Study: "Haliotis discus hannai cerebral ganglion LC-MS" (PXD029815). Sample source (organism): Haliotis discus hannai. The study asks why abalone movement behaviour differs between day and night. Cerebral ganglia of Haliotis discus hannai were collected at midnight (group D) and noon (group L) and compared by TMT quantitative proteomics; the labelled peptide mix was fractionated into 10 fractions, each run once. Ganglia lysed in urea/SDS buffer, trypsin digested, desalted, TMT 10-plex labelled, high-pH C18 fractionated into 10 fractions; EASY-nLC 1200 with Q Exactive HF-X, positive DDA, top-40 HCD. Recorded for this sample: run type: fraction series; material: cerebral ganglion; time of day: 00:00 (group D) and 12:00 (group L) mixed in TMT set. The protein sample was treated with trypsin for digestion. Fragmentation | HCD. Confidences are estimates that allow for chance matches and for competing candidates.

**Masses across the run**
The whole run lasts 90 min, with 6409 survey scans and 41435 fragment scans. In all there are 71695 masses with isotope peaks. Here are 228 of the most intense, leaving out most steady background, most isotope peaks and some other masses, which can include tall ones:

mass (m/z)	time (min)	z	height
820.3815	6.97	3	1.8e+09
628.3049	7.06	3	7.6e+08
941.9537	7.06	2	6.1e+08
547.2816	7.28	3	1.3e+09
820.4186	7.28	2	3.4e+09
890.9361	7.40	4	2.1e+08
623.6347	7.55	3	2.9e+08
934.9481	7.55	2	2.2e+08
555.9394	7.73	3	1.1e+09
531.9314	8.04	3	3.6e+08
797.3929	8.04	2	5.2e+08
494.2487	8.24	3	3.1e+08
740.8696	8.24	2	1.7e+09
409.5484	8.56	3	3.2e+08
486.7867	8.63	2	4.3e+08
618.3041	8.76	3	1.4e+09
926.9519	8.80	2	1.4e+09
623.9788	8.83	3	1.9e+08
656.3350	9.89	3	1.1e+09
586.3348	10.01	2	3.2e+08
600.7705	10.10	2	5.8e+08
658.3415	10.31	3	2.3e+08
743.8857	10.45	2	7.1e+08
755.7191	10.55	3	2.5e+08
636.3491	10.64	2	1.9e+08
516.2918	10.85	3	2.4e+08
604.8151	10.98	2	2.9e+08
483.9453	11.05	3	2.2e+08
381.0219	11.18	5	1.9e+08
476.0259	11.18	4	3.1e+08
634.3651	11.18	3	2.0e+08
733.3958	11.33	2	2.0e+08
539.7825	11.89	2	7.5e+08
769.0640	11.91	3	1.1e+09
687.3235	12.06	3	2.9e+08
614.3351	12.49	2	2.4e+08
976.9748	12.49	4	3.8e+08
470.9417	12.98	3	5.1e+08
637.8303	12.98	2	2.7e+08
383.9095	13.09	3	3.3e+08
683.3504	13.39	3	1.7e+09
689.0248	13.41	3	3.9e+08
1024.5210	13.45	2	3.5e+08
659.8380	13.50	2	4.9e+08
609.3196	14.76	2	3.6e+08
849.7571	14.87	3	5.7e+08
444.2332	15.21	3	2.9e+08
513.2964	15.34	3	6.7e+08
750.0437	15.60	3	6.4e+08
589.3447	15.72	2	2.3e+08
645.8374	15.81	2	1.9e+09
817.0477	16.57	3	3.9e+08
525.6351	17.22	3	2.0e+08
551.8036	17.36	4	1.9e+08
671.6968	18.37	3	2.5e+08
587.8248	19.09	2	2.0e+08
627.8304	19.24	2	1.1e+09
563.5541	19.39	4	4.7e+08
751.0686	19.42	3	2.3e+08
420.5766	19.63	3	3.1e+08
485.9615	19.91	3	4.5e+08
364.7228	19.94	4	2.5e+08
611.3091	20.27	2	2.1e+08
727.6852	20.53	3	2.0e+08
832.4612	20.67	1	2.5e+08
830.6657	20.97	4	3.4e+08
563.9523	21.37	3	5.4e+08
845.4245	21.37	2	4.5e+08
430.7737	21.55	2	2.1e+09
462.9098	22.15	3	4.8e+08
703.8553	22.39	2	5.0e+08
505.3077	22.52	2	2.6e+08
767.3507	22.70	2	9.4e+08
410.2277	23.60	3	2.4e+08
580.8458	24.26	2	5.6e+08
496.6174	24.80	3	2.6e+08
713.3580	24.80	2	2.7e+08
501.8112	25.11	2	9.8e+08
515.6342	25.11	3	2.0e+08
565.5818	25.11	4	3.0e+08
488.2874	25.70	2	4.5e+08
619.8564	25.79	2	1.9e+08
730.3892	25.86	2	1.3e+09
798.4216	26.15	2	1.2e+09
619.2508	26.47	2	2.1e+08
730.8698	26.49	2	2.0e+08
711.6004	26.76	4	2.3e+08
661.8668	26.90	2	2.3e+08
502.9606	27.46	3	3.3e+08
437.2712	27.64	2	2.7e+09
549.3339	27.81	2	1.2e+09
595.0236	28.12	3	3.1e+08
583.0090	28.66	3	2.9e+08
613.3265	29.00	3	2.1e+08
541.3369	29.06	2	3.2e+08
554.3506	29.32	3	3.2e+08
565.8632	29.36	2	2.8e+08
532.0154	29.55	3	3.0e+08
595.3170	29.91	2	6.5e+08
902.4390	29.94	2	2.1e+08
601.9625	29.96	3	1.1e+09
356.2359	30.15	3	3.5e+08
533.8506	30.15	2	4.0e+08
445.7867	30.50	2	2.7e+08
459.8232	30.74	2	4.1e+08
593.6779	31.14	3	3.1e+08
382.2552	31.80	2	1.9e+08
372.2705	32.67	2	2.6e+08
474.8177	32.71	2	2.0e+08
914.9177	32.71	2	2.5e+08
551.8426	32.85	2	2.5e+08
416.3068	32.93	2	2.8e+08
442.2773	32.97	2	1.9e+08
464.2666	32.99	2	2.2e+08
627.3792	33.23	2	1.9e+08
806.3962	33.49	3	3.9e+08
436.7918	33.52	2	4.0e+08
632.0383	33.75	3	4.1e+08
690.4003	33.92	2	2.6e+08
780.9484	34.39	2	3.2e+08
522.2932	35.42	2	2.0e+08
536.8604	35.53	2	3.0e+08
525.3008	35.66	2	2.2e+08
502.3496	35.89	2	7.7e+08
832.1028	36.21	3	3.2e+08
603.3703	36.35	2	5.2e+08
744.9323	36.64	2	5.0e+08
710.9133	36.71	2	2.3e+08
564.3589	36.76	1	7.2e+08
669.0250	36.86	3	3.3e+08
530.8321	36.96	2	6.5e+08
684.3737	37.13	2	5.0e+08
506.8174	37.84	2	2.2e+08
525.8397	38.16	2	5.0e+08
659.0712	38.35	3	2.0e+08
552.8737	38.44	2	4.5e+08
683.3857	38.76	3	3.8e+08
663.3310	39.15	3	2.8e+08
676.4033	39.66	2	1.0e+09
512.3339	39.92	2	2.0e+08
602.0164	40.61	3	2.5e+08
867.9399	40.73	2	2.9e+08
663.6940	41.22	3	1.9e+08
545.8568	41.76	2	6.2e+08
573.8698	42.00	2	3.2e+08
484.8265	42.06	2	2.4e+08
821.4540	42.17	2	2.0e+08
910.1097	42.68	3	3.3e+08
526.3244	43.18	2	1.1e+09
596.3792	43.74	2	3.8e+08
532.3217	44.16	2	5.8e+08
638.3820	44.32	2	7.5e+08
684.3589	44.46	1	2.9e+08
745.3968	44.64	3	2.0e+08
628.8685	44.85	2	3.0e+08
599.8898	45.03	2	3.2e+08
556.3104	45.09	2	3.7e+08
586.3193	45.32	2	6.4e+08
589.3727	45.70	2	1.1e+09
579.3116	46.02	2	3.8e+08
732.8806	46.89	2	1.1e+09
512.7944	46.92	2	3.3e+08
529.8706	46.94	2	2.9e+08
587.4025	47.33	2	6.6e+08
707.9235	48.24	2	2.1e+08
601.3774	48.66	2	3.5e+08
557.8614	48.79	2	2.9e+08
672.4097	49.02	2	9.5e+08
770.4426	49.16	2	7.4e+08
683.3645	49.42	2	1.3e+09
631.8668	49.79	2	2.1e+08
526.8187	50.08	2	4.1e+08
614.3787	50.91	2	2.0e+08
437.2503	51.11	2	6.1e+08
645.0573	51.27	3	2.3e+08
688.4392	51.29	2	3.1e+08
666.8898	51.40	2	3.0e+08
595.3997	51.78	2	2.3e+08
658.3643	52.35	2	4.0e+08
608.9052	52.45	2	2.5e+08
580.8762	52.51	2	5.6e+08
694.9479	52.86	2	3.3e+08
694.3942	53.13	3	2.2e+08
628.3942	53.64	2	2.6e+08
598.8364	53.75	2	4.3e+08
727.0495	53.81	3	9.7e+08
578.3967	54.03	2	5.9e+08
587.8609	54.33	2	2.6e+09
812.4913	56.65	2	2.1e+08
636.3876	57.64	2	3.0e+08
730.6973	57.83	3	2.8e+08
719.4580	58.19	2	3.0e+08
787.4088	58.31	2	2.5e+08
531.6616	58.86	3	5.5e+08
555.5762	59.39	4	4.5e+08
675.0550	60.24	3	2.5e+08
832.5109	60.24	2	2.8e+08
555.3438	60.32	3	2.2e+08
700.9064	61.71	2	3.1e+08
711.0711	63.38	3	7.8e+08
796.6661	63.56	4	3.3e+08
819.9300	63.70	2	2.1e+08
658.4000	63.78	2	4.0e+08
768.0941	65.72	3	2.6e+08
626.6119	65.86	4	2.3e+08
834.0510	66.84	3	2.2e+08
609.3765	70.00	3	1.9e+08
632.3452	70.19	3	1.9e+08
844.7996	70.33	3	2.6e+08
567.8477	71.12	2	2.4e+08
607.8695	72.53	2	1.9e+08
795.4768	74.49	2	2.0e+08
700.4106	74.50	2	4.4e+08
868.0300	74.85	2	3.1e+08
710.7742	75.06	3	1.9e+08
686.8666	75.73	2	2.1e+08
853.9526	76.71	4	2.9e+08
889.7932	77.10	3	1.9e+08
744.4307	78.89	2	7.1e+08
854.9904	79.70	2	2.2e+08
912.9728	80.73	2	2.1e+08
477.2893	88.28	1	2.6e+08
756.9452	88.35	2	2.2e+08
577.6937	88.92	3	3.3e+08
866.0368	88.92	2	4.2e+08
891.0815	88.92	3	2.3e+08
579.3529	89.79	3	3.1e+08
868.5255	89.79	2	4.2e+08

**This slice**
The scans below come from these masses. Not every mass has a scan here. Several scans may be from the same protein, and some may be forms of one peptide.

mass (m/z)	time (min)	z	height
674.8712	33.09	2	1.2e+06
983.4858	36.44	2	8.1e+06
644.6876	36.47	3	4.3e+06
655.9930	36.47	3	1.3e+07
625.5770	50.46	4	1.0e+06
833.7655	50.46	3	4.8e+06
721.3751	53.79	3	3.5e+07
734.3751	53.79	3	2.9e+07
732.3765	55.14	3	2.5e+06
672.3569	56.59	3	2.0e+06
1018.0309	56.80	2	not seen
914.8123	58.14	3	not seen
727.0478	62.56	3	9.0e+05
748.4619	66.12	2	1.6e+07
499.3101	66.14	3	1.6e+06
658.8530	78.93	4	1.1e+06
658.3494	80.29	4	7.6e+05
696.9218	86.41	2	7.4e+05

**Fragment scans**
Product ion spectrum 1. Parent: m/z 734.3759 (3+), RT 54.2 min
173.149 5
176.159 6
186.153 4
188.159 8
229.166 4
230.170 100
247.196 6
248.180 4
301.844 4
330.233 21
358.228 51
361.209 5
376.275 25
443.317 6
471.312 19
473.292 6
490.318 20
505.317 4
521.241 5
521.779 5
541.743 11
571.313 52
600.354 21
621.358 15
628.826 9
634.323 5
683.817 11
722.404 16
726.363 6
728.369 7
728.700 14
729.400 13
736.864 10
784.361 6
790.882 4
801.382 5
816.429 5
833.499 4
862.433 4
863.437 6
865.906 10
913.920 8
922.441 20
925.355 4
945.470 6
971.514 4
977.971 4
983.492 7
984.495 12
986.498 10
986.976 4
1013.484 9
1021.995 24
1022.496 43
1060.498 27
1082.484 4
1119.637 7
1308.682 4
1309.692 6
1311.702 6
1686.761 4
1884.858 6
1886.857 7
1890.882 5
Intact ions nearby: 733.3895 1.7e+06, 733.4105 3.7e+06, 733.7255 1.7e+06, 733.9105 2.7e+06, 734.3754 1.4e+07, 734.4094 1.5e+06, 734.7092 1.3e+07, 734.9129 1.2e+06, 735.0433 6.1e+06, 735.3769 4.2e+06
Proposed peptide: unassigned

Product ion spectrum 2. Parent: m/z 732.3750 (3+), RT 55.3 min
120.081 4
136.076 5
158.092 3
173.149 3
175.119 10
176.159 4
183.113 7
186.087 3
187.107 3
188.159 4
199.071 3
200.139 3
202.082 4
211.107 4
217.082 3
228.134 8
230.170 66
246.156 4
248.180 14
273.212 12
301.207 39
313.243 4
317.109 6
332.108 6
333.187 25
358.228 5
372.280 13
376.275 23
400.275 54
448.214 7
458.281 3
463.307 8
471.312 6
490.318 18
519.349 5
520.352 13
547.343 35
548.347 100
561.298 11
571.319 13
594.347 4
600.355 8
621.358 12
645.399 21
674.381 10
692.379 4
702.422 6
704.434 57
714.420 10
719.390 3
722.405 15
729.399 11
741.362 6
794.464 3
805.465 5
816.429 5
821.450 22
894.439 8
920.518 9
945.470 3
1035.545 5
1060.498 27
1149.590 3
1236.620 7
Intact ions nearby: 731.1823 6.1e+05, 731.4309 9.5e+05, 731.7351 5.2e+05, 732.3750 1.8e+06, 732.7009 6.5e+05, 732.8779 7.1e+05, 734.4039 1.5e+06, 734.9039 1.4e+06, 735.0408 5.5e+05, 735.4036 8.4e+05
Proposed peptide: [TMT6plex]-QIEESEDVANLTM[Oxidation]NK[TMT6plex] (confidence 75%); or another sequence or form (confidence 25%)
Fragment assignments: 230.170 (intact tag), 1060.498 (b7), 376.275 (y1), 490.318 (y2), 729.399 (b4), 600.355 (b3), 471.312 (b2), 816.429 (b5), 358.228 (b1), 945.470 (b6)

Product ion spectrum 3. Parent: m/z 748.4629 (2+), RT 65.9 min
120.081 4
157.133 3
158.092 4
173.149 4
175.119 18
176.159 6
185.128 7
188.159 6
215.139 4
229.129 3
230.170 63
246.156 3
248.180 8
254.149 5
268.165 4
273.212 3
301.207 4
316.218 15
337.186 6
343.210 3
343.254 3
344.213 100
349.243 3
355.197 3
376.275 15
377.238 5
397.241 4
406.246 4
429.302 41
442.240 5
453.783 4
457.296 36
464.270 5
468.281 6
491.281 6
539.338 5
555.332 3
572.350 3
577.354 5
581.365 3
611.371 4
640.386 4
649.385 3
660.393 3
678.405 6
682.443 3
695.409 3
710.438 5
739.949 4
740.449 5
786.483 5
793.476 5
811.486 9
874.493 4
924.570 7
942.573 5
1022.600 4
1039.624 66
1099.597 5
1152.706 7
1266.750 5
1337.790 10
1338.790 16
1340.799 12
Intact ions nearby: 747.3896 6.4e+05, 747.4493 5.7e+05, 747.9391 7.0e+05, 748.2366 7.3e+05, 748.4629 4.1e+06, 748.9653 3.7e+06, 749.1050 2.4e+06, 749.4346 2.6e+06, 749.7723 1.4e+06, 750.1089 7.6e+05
Proposed peptide: [TMT6plex]-NIPGVTLINVAR (confidence 99%)
Fragment assignments: 344.213 (b1), 1039.624 (y10), 230.170 (intact tag), 429.302 (a2), 457.296 (b2), 175.119 (y1), 316.218 (a1), 811.486 (b6), 1152.706 (y11), 924.570 (b7), 468.281 (internal PGVTL), 942.573 (y9), 710.438 (b5), 793.476 (b6-H2O), 442.240 (y4-NH3), 740.449 (prec-NH3 2+ isotope), 786.483 (y7), 254.149 (internal PGV), 215.139 (internal TL), 611.371 (b4), 268.165 (internal IPG), 1022.600 (y10-NH3), 158.092 (y1-NH3), 739.949 (prec-NH3 2+), 581.365 (internal PGVTLI), 229.129 (y2-NH3), 246.156 (y2), 355.197 (internal PGVT), 682.443 (a5), 572.350 (y5)

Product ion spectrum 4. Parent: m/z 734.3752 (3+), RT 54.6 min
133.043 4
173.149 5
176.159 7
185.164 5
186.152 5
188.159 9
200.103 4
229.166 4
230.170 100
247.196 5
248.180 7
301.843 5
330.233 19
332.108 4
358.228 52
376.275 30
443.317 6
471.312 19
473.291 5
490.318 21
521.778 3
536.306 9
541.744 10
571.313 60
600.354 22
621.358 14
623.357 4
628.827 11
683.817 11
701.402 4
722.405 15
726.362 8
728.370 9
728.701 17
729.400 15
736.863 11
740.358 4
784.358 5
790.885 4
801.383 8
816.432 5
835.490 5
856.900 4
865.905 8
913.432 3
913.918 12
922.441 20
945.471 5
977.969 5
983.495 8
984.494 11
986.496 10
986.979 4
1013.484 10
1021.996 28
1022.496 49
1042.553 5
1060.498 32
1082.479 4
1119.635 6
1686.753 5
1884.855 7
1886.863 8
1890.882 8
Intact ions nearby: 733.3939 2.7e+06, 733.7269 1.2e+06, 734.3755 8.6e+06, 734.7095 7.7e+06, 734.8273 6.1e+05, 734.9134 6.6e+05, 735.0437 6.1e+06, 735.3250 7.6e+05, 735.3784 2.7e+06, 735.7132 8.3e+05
Proposed peptide: unknown

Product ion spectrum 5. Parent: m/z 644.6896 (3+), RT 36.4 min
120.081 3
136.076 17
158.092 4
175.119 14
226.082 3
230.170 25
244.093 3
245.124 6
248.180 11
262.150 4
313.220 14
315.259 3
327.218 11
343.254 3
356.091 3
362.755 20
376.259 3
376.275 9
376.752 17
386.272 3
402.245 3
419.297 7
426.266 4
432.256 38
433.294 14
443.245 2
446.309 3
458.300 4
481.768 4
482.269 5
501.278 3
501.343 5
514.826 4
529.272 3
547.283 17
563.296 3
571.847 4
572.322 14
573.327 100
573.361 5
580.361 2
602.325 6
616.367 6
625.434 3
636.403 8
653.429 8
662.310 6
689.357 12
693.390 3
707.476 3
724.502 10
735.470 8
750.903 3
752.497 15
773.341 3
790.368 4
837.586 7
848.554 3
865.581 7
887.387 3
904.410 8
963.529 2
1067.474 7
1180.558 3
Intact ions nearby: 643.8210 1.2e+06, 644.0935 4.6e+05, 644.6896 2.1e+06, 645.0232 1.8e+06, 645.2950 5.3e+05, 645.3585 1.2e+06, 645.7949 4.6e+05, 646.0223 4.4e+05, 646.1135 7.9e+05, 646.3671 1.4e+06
Proposed peptide: [TMT6plex]-RGPLVIYNQDN[Deamidated]GISR (confidence 99%)
Fragment assignments: 432.256 (y4), 230.170 (intact tag), 376.752 (b5 2+), 547.283 (y5), 136.076 (Imm-Y), 752.497 (b5), 175.119 (y1), 433.294 (b6 2+), 327.218 (b4 2+), 724.502 (a5), 735.470 (b5-NH3), 653.429 (b4), 904.410 (y8), 636.403 (b4-NH3), 1067.474 (y9), 865.581 (b6), 837.586 (a6), 662.310 (y6), 245.124 (y2-NH3), 571.847 (b8 2+), 262.150 (y2), 426.266 (b2-NH3), 790.368 (y7), 514.826 (b7 2+), 158.092 (y1-NH3), 529.272 (y5-H2O), 386.272 (b1), 625.434 (a4), 693.390 (b10 2+), 773.341 (y7-NH3), 244.093 (internal QD), 848.554 (b6-NH3), 887.387 (y8-NH3), 1180.558 (y10), 750.903 (b11 2+)

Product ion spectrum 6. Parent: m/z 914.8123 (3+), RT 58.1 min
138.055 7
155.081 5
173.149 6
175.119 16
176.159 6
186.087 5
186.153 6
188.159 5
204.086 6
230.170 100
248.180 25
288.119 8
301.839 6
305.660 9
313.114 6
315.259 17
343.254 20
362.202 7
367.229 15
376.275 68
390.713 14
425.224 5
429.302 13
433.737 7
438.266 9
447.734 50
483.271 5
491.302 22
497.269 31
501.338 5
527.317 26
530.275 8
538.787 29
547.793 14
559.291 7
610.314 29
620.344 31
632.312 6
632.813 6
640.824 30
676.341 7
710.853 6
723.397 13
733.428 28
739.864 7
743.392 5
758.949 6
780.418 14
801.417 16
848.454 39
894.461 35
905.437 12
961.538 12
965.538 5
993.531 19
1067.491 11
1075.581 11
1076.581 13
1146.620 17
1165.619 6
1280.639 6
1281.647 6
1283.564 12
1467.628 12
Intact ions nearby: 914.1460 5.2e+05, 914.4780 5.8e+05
Proposed peptide: [TMT6plex]-HAGDLGNVTADASGVANIDIEDK[TMT6plex] isolated at M+2 (confidence 99%)
Fragment assignments: 230.170 (intact tag), 376.275 (y1), 447.734 (b7 2+), 848.454 (y5), 894.461 (b7), 497.269 (b8 2+), 620.344 (y3), 640.824 (b11 2+), 538.787 (b9-H2O 2+), 610.314 (b4), 733.428 (y4), 491.302 (y2), 993.531 (b8), 1146.620 (y8), 367.229 (b1), 547.793 (b9 2+), 390.713 (b6 2+), 780.418 (b6), 1076.581 (y7 isotope), 723.397 (b5), 961.538 (y6), 1075.581 (y7), 438.266 (b2), 305.660 (b4 2+), 288.119 (internal TAD), 676.341 (b12 2+), 362.202 (b5 2+), 1165.619 (b10), 1281.647 (b11 isotope), 632.312 (b11-NH3 2+), 632.813 (b11-NH3 2+ isotope), 710.853 (b13-H2O 2+), 1280.639 (b11), 186.087 (internal AN), 965.538 (a8)

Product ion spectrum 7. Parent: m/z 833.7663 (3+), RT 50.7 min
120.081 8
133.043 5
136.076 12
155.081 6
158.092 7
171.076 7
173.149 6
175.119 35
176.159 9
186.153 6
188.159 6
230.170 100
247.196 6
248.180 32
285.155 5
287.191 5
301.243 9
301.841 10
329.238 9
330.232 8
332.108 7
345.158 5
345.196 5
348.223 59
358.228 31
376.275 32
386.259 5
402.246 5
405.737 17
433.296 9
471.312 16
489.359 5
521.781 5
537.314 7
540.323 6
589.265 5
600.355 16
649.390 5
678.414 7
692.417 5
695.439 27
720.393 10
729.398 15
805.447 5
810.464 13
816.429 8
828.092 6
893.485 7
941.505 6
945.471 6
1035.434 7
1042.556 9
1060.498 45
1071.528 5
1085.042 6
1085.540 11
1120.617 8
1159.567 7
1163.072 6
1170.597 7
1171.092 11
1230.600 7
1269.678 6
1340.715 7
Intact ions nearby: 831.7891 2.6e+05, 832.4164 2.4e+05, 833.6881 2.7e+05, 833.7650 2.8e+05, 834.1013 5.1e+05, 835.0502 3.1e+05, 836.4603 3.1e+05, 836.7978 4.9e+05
Proposed peptide: [TMT6plex]-QIEESEDVANLTMN[Deamidated]K[TMT6plex]YR (confidence 99%)
Fragment assignments: 230.170 (intact tag), 348.223 (y3 2+), 1060.498 (b7), 175.119 (y1), 358.228 (b1), 695.439 (y3), 405.737 (y4 2+), 471.312 (b2), 600.355 (b3), 729.398 (b4), 810.464 (y4), 136.076 (Imm-Y), 720.393 (y10 2+), 1042.556 (y6), 330.232 (a1), 816.429 (b5), 332.108 (internal SED), 1230.600 (b9), 678.414 (y3-NH3), 1340.715 (y9), 1159.567 (b8), 158.092 (y1-NH3), 828.092 (prec-NH3 3+), 941.505 (y5), 1269.678 (y8), 945.471 (b6), 1071.528 (y16 2+), 521.781 (y6 2+), 285.155 (internal VAN)

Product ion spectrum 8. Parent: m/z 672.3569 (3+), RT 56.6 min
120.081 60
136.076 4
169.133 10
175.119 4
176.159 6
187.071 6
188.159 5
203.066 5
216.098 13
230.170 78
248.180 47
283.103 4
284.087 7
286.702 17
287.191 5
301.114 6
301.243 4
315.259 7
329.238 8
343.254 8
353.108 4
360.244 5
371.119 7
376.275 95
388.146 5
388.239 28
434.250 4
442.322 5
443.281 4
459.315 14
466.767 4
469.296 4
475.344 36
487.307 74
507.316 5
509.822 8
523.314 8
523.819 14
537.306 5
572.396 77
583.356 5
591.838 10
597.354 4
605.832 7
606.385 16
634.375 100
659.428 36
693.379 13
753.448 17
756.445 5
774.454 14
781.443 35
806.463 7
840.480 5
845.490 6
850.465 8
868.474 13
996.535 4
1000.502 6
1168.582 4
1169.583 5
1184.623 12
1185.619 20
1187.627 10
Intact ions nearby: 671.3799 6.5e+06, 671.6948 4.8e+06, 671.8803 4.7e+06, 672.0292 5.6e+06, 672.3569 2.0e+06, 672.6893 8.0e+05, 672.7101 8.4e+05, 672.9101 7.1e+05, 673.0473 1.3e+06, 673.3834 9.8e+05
Proposed peptide: [TMT6plex]-GTVFFSQGDADSPVK[TMT6plex] isolated at M+2 (confidence 65%); or [TMT6plex]-GTVFFSQ[Deamidated]GDADSPVK[TMT6plex] isolated at M+1 (confidence 25%)
The extra dalton could be deamidation or an isotope peak.
Fragment assignments for the leading candidate: 634.375 (b4), 376.275 (y1), 230.170 (intact tag), 572.396 (y3), 487.307 (b3), 120.081 (Imm-F), 659.428 (y4), 475.344 (y2), 781.443 (b5), 388.239 (b2), 753.448 (a5), 286.702 (y3 2+), 459.315 (a3), 774.454 (y5), 216.098 (internal SQ), 868.474 (b6), 850.465 (b6-H2O), 301.114 (internal QGD), 187.071 (internal DA), 845.490 (y6), 203.066 (internal DS), 840.480 (a6), 360.244 (a2), 287.191 (b1), 756.445 (y5-H2O), 388.146 (internal SQGD), 1169.583 (b9 isotope), 469.296 (b3-H2O), 1168.582 (b9), 996.535 (b7)

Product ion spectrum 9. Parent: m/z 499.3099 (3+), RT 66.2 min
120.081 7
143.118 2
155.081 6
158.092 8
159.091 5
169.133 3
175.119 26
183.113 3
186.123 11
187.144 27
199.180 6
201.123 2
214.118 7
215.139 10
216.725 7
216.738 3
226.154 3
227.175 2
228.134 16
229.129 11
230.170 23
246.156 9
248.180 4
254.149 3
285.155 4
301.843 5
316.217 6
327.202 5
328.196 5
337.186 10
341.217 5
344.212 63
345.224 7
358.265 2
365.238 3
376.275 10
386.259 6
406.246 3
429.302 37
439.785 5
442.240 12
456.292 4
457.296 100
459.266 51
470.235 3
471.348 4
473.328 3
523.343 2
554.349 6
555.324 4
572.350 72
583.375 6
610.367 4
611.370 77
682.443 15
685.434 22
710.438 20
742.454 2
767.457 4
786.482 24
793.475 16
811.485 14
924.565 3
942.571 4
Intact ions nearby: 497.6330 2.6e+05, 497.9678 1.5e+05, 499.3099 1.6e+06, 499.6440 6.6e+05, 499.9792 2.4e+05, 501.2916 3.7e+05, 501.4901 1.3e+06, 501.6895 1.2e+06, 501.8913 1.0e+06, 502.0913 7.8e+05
Same neutral mass as scan 3, in a different charge state and at about the same time. The peaks in common include scan 3's b5, b6, b7, y1, y2, y5, y7 and y9.
Proposed peptide: [TMT6plex]-NIPGVTLINVAR (confidence 99%)
Fragment assignments: 457.296 (b2), 611.370 (b4), 572.350 (y5), 344.212 (b1), 459.266 (y4), 429.302 (a2), 187.144 (internal TL-CO), 175.119 (y1), 786.482 (y7), 230.170 (intact tag), 685.434 (y6), 710.438 (b5), 793.475 (b6-H2O), 228.134 (internal IN), 682.443 (a5), 811.485 (b6), 442.240 (y4-NH3), 229.129 (y2-NH3), 186.123 (internal NV-CO), 215.139 (internal TL), 246.156 (y2), 158.092 (y1-NH3), 345.224 (y3), 214.118 (internal NV), 199.180 (internal LI-CO), 155.081 (internal PG), 554.349 (b3), 583.375 (a4), 316.217 (a1), 327.202 (internal INV), 341.217 (internal LIN), 328.196 (y3-NH3), 555.324 (y5-NH3), 285.155 (internal NVA), 942.571 (y9), 183.113 (internal VT-H2O), 254.149 (internal PGV), 924.565 (b7), 227.175 (internal LI), 201.123 (internal VT)

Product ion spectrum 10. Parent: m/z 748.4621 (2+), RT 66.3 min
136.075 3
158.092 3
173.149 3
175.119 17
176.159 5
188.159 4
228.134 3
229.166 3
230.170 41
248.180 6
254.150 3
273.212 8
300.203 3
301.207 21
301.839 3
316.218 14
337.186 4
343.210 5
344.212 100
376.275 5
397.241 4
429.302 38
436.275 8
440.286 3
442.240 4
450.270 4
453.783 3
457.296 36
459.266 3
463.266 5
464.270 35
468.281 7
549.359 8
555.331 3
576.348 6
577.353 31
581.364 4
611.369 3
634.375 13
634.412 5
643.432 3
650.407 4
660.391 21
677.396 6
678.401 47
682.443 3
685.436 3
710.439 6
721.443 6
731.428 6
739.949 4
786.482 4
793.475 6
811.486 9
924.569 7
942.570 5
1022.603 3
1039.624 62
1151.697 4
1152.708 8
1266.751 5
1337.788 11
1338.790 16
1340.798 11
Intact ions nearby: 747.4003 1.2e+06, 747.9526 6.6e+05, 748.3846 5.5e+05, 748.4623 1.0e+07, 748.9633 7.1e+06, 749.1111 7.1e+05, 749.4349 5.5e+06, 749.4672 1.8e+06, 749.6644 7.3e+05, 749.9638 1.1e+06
Same precursor as scan 3 and at about the same time. The peaks in common include that scan's b5, b6, b7, y1, y7, y9, y10 and y11.
Proposed peptide: [TMT6plex]-NIPGVTLINVAR (confidence 99%)
Fragment assignments: 344.212 (b1), 1039.624 (y10), 230.170 (intact tag), 429.302 (a2), 457.296 (b2), 175.119 (y1), 316.218 (a1), 811.486 (b6), 1152.708 (y11), 468.281 (internal PGVTL), 924.569 (b7), 710.439 (b5), 793.475 (b6-H2O), 942.570 (y9), 581.364 (internal PGVTLI), 739.949 (prec-NH3 2+), 442.240 (y4-NH3), 786.482 (y7), 1151.697 (b9), 611.369 (b4), 459.266 (y4), 1022.603 (y10-NH3), 158.092 (y1-NH3), 440.286 (internal LINV), 228.134 (internal IN), 682.443 (a5), 254.150 (internal PGV), 685.436 (y6)

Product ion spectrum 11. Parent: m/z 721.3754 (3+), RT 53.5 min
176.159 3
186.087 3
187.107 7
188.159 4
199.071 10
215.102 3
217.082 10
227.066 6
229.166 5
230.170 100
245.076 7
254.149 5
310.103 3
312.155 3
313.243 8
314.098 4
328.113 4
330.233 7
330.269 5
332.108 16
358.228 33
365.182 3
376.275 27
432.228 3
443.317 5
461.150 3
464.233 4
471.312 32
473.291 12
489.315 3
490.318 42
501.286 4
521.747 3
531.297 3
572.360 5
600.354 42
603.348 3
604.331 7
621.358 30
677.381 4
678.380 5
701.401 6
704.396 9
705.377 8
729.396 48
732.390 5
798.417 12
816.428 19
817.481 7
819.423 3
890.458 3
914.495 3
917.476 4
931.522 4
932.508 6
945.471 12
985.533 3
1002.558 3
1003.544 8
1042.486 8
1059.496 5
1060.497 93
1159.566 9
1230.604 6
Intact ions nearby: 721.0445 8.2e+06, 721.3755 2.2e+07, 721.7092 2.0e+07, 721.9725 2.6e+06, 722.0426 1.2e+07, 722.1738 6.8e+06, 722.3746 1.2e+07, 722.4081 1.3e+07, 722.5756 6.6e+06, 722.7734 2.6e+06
Proposed peptide: unknown

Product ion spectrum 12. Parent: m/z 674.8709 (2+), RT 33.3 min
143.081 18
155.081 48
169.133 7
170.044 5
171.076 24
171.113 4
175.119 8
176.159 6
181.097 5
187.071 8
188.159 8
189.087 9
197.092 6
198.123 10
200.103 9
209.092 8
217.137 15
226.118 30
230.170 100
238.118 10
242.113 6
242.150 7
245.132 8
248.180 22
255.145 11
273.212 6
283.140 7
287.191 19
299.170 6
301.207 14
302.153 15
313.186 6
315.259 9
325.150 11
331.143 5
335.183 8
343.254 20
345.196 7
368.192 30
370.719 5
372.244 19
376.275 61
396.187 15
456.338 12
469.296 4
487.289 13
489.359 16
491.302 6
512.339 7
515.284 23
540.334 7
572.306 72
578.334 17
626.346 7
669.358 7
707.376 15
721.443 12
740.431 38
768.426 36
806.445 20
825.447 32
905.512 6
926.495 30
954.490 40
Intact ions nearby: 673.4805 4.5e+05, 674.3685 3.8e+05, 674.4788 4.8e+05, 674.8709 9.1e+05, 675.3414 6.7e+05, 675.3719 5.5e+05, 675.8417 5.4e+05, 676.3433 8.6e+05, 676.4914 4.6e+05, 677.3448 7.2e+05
Proposed peptide: MLGAAVVESDK[TMT6plex] (confidence 99%)
Fragment assignments: 230.170 (intact tag), 376.275 (y1), 806.445 (y5), 578.334 (y3), 707.376 (y4), 217.137 (a2), 302.153 (b3), 245.132 (b2), 491.302 (y2), 905.512 (y6)

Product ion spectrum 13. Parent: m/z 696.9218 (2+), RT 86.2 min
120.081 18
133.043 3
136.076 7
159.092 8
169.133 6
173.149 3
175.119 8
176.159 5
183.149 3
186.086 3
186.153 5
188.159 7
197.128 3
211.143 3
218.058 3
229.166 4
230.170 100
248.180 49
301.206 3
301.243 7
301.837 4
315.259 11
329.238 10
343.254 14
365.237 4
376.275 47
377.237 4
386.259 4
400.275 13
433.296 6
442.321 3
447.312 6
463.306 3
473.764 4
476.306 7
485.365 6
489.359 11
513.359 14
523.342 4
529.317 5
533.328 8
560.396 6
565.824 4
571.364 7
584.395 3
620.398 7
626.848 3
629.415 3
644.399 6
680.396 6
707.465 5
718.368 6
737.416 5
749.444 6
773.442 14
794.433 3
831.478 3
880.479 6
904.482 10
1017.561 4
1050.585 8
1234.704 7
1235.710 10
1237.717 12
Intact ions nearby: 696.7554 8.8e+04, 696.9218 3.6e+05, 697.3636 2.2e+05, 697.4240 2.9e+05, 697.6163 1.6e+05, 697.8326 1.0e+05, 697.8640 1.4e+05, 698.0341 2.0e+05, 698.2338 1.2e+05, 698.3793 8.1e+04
Proposed peptide: [TMT6plex]-LGLMEMIK[TMT6plex] (confidence 99%)
Fragment assignments: 230.170 (intact tag), 376.275 (y1), 773.442 (b5), 513.359 (b3), 343.254 (b1), 400.275 (b2), 489.359 (y2), 315.259 (a1), 904.482 (b6), 1050.585 (y7), 620.398 (y3), 880.479 (y5), 485.365 (a3), 749.444 (y4), 644.399 (b4), 1017.561 (b7)

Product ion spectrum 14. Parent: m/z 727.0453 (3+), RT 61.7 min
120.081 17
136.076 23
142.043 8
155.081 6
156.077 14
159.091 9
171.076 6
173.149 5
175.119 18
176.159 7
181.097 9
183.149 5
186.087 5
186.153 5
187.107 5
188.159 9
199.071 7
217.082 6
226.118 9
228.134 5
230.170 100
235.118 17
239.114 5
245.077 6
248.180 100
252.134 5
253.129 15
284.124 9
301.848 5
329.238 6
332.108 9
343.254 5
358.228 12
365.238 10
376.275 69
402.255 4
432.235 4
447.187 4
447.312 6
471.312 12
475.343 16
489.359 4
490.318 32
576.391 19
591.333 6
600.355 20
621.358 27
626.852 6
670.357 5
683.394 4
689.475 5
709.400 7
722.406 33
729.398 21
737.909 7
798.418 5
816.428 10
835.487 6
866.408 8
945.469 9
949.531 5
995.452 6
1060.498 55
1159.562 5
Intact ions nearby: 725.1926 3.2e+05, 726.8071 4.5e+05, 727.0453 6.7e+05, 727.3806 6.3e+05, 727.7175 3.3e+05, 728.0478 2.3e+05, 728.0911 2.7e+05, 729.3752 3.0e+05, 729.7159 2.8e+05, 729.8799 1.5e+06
Against scan 7, the neutral mass is about 320.16 Da lighter. Recurring here: that scan's b1, b2, b3, b4, b5, b6, b7 and b8. Shifted by that mass: that scan's y6 to 722.406 (y4 here), y8 to 949.531 (y6 here).
Proposed peptide: [TMT6plex]-QIEESEDVANLTMNK[TMT6plex] (confidence 99%)
Fragment assignments: 230.170 (intact tag), 376.275 (y1), 1060.498 (b7), 722.406 (y4), 490.318 (y2), 621.358 (y3), 729.398 (b4), 600.355 (b3), 471.312 (b2), 358.228 (b1), 816.428 (b5), 945.469 (b6), 332.108 (internal SED), 835.487 (y5), 949.531 (y6), 1159.562 (b8), 798.418 (b5-H2O)

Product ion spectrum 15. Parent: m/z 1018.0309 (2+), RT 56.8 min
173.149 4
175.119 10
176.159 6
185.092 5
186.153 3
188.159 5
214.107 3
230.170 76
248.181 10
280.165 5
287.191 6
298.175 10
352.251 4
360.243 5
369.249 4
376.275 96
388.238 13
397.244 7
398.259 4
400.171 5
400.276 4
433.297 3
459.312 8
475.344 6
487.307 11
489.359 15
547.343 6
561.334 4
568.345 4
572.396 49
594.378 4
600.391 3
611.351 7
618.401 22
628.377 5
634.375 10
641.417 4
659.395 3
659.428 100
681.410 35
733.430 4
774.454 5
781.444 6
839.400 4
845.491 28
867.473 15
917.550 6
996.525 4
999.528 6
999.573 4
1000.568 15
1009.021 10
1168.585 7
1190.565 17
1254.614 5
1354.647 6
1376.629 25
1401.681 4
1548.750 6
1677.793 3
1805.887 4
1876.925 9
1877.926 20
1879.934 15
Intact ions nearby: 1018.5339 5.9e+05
Proposed peptide: [TMT6plex]-GTVFFSQGDADSPVK[TMT6plex] with a sodium ion in place of a proton (+21.982 Da); the site is not settled (confidence 90%)
Fragment assignments: 659.428 (y4), 376.275 (y1), 230.170 (intact tag), 572.396 (y3), 845.491 (y6), 1376.629 (b11), 1190.565 (b9), 388.238 (b2), 487.307 (b3), 1009.021 (prec-H2O 2+), 634.375 (b4), 459.312 (a3), 287.191 (b1), 1548.750 (y12), 781.444 (b5), 475.344 (y2), 360.243 (a2), 185.092 (internal SP), 1254.614 (y10), 774.454 (y5), 1401.681 (y11), 996.525 (b7), 641.417 (y4-H2O)

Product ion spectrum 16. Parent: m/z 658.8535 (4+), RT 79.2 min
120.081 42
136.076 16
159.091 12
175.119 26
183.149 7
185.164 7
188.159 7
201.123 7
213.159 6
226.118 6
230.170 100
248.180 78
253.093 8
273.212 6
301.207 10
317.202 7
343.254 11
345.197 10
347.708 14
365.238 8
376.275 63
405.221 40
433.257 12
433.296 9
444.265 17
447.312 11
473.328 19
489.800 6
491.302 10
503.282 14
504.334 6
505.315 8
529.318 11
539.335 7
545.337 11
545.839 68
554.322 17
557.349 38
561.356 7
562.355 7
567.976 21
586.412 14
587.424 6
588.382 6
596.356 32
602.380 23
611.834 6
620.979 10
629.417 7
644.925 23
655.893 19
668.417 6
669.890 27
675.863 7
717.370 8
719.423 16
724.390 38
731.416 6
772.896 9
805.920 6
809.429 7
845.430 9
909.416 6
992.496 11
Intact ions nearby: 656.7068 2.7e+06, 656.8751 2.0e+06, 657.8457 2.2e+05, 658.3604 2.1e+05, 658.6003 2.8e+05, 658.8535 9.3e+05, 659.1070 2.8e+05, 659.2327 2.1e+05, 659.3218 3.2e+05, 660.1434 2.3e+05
Proposed peptide: [TMT6plex]-APVRPDIVNFVHFQMLM[Oxidation]NTR isolated at M+2 (confidence 45%); or [TMT6plex]-APVRPDIVNFVHFQM[Oxidation]LMNTR isolated at M+2 (confidence 30%); or another sequence or form (confidence 25%)
Positional isomers that this scan does not fully resolve.
Fragment assignments for the leading candidate: 230.170 (intact tag), 120.081 (Imm-F), 596.356 (b9 2+), 669.890 (b10 2+), 175.119 (y1), 719.423 (b11 2+), 433.257 (b6 2+), 992.496 (y8-CH4SO), 301.207 (b1), 845.430 (y7-CH4SO), 717.370 (y6-CH4SO), 539.335 (b8 2+), 489.800 (b7 2+), 273.212 (a1)

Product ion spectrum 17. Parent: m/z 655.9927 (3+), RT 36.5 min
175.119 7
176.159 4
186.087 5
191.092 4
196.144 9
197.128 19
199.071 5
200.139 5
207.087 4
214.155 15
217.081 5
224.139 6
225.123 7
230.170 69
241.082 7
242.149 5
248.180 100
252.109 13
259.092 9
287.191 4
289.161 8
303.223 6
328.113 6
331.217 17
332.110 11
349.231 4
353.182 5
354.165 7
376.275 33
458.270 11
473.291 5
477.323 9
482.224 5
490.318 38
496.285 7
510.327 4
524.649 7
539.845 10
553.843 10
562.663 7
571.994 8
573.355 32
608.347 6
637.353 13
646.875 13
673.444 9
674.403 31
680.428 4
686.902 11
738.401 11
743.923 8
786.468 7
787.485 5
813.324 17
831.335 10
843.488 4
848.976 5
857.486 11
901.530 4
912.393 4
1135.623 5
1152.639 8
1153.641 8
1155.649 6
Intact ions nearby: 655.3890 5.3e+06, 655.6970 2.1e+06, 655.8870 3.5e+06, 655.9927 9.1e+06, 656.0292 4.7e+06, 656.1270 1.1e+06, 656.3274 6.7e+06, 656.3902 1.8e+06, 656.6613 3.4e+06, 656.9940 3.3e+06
Proposed peptide: QIEESEDVANLTM[Oxidation]NK[TMT6plex] (confidence 90%)
Fragment assignments: 230.170 (intact tag), 490.318 (y2), 376.275 (y1), 573.355 (y3-CH4SO), 674.403 (y4-CH4SO), 813.324 (b7-H2O), 214.155 (a2), 637.353 (y3), 332.110 (internal SED), 738.401 (y4), 831.335 (b7), 354.165 (b3-NH3), 225.123 (b2-NH3), 224.139 (b2-H2O), 1135.623 (y8), 473.291 (y2-NH3), 482.224 (b4-H2O), 787.485 (y5-CH4SO), 242.149 (b2), 353.182 (b3-H2O), 912.393 (b8-H2O), 901.530 (y6-CH4SO)

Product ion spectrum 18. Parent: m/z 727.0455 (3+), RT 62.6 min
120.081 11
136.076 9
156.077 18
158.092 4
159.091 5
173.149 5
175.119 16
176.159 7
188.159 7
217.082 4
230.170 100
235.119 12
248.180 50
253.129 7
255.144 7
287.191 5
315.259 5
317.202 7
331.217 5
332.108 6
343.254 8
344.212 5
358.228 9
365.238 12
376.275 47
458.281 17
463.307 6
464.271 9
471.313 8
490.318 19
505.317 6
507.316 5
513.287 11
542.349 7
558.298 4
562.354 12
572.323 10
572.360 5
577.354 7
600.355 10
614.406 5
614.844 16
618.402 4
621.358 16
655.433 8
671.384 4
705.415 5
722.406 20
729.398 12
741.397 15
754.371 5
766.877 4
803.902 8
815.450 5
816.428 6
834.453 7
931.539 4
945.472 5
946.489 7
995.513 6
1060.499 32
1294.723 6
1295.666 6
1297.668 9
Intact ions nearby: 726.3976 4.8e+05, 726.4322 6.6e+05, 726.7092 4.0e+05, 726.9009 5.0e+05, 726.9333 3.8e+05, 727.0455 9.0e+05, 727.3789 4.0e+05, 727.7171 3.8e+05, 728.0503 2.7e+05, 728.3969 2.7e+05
The same precursor as scan 14. Recurring here: that scan's b4, b5, b6, b7, y1, y2, y3 and y4.
Proposed peptide: [TMT6plex]-QIEESEDVANLTMNK[TMT6plex] (confidence 99%)
Fragment assignments: 230.170 (intact tag), 376.275 (y1), 1060.499 (b7), 722.406 (y4), 490.318 (y2), 621.358 (y3), 729.398 (b4), 600.355 (b3), 358.228 (b1), 471.313 (b2), 332.108 (internal SED), 816.428 (b5), 572.360 (a3), 945.472 (b6)

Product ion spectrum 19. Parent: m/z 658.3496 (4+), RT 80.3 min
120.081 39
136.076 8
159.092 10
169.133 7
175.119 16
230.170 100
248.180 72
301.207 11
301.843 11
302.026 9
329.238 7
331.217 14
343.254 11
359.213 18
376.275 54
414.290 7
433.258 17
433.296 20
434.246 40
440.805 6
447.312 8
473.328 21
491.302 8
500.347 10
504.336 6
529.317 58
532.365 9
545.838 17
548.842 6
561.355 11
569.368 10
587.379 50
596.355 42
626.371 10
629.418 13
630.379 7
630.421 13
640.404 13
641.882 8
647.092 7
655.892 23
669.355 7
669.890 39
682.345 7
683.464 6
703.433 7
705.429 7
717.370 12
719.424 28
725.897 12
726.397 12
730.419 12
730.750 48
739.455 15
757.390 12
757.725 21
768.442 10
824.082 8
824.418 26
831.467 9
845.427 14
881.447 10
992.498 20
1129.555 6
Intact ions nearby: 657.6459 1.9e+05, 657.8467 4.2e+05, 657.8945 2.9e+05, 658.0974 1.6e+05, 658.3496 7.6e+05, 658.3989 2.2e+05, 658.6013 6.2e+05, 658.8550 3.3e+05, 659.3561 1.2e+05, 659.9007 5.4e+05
Proposed peptide: [TMT6plex]-APVRPDIVNFVHFQMLM[Oxidation]NTR (confidence 15%); or [TMT6plex]-APVRPDIVNFVHFQM[Oxidation]LMNTR (confidence 10%); or another sequence or form (confidence 75%)
Positional isomers that this scan does not fully resolve.
Fragment assignments for the leading candidate: 230.170 (intact tag), 596.355 (b9 2+), 669.890 (b10 2+), 120.081 (Imm-F), 719.424 (b11 2+), 992.498 (y8-CH4SO), 433.258 (b6 2+), 175.119 (y1), 845.427 (y7-CH4SO), 717.370 (y6-CH4SO), 301.207 (b1), 1129.555 (y9-CH4SO)

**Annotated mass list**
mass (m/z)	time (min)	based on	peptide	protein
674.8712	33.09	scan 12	MLGAAVVESDK[TMT6plex]	Gpdc1
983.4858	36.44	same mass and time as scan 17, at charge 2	QIEESEDVANLTM[Oxidation]NK[TMT6plex]	Paramyosin (A0A286QYA2)
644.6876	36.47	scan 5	[TMT6plex]-RGPLVIYNQDN[Deamidated]GISR	RPL4
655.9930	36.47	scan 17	QIEESEDVANLTM[Oxidation]NK[TMT6plex]	Paramyosin (A0A286QYA2)
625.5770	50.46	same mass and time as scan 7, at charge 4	[TMT6plex]-QIEESEDVANLTMN[Deamidated]K[TMT6plex]YR	Paramyosin (A0A286QYA2)
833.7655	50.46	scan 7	[TMT6plex]-QIEESEDVANLTMN[Deamidated]K[TMT6plex]YR	Paramyosin (A0A286QYA2)
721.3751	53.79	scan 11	unassigned	-
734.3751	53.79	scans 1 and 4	unassigned	-
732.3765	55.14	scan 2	[TMT6plex]-QIEESEDVANLTM[Oxidation]NK[TMT6plex] (uncertain)	Paramyosin (A0A286QYA2), if the peptide is right
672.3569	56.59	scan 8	[TMT6plex]-GTVFFSQGDADSPVK[TMT6plex] isolated at M+2 (uncertain)	Superoxide dismutase [Cu-Zn] (A0A5K5D8D9)
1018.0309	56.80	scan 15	[TMT6plex]-GTVFFSQGDADSPVK[TMT6plex] + a sodium ion in place of a proton (+21.982 Da) (site open)	Superoxide dismutase [Cu-Zn] (A0A5K5D8D9)
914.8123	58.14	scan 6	[TMT6plex]-HAGDLGNVTADASGVANIDIEDK[TMT6plex] isolated at M+2	Superoxide dismutase [Cu-Zn] (A0A5K5D8D9)
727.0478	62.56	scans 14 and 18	[TMT6plex]-QIEESEDVANLTMNK[TMT6plex]	Paramyosin (A0A286QYA2)
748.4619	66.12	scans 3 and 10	[TMT6plex]-NIPGVTLINVAR	RPL4
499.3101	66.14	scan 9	[TMT6plex]-NIPGVTLINVAR	RPL4
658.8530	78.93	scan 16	[TMT6plex]-APVRPDIVNFVHFQMLM[Oxidation]NTR isolated at M+2 (only a guess)	RPL4, if the peptide is right
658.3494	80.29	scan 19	[TMT6plex]-APVRPDIVNFVHFQMLM[Oxidation]NTR (only a guess)	RPL4, if the peptide is right
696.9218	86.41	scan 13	[TMT6plex]-LGLMEMIK[TMT6plex]	Gpdc1

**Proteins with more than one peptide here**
- Scans 3, 5, 9 and 10: 2 peptides of Large ribosomal subunit protein uL4 (RPL4, A0A0H4PJQ9, Haliotis discus). These scans cover residues 204-218 and 222-233 of its 237 residues. Scans 16 and 19 may belong here too.
- Scans 6, 8 and 15: 2 peptides of Superoxide dismutase [Cu-Zn] (A0A5K5D8D9, Haliotis discus). These scans cover residues 17-31 and 81-103 of its 154 residues.
- Scans 7, 14, 17 and 18: 2 peptides of Paramyosin (A0A286QYA2, Haliotis discus). These scans cover residues 804-820 of its 860 residues. Scan 2 may belong here too.
- Scans 12 and 13: 2 peptides of Glycerol-3-phosphate dehydrogenase [NAD(+)] (Gpdc1, A0A4Y1XS90, Haliotis discus). These scans cover residues 231-238 and 272-282 of its 349 residues.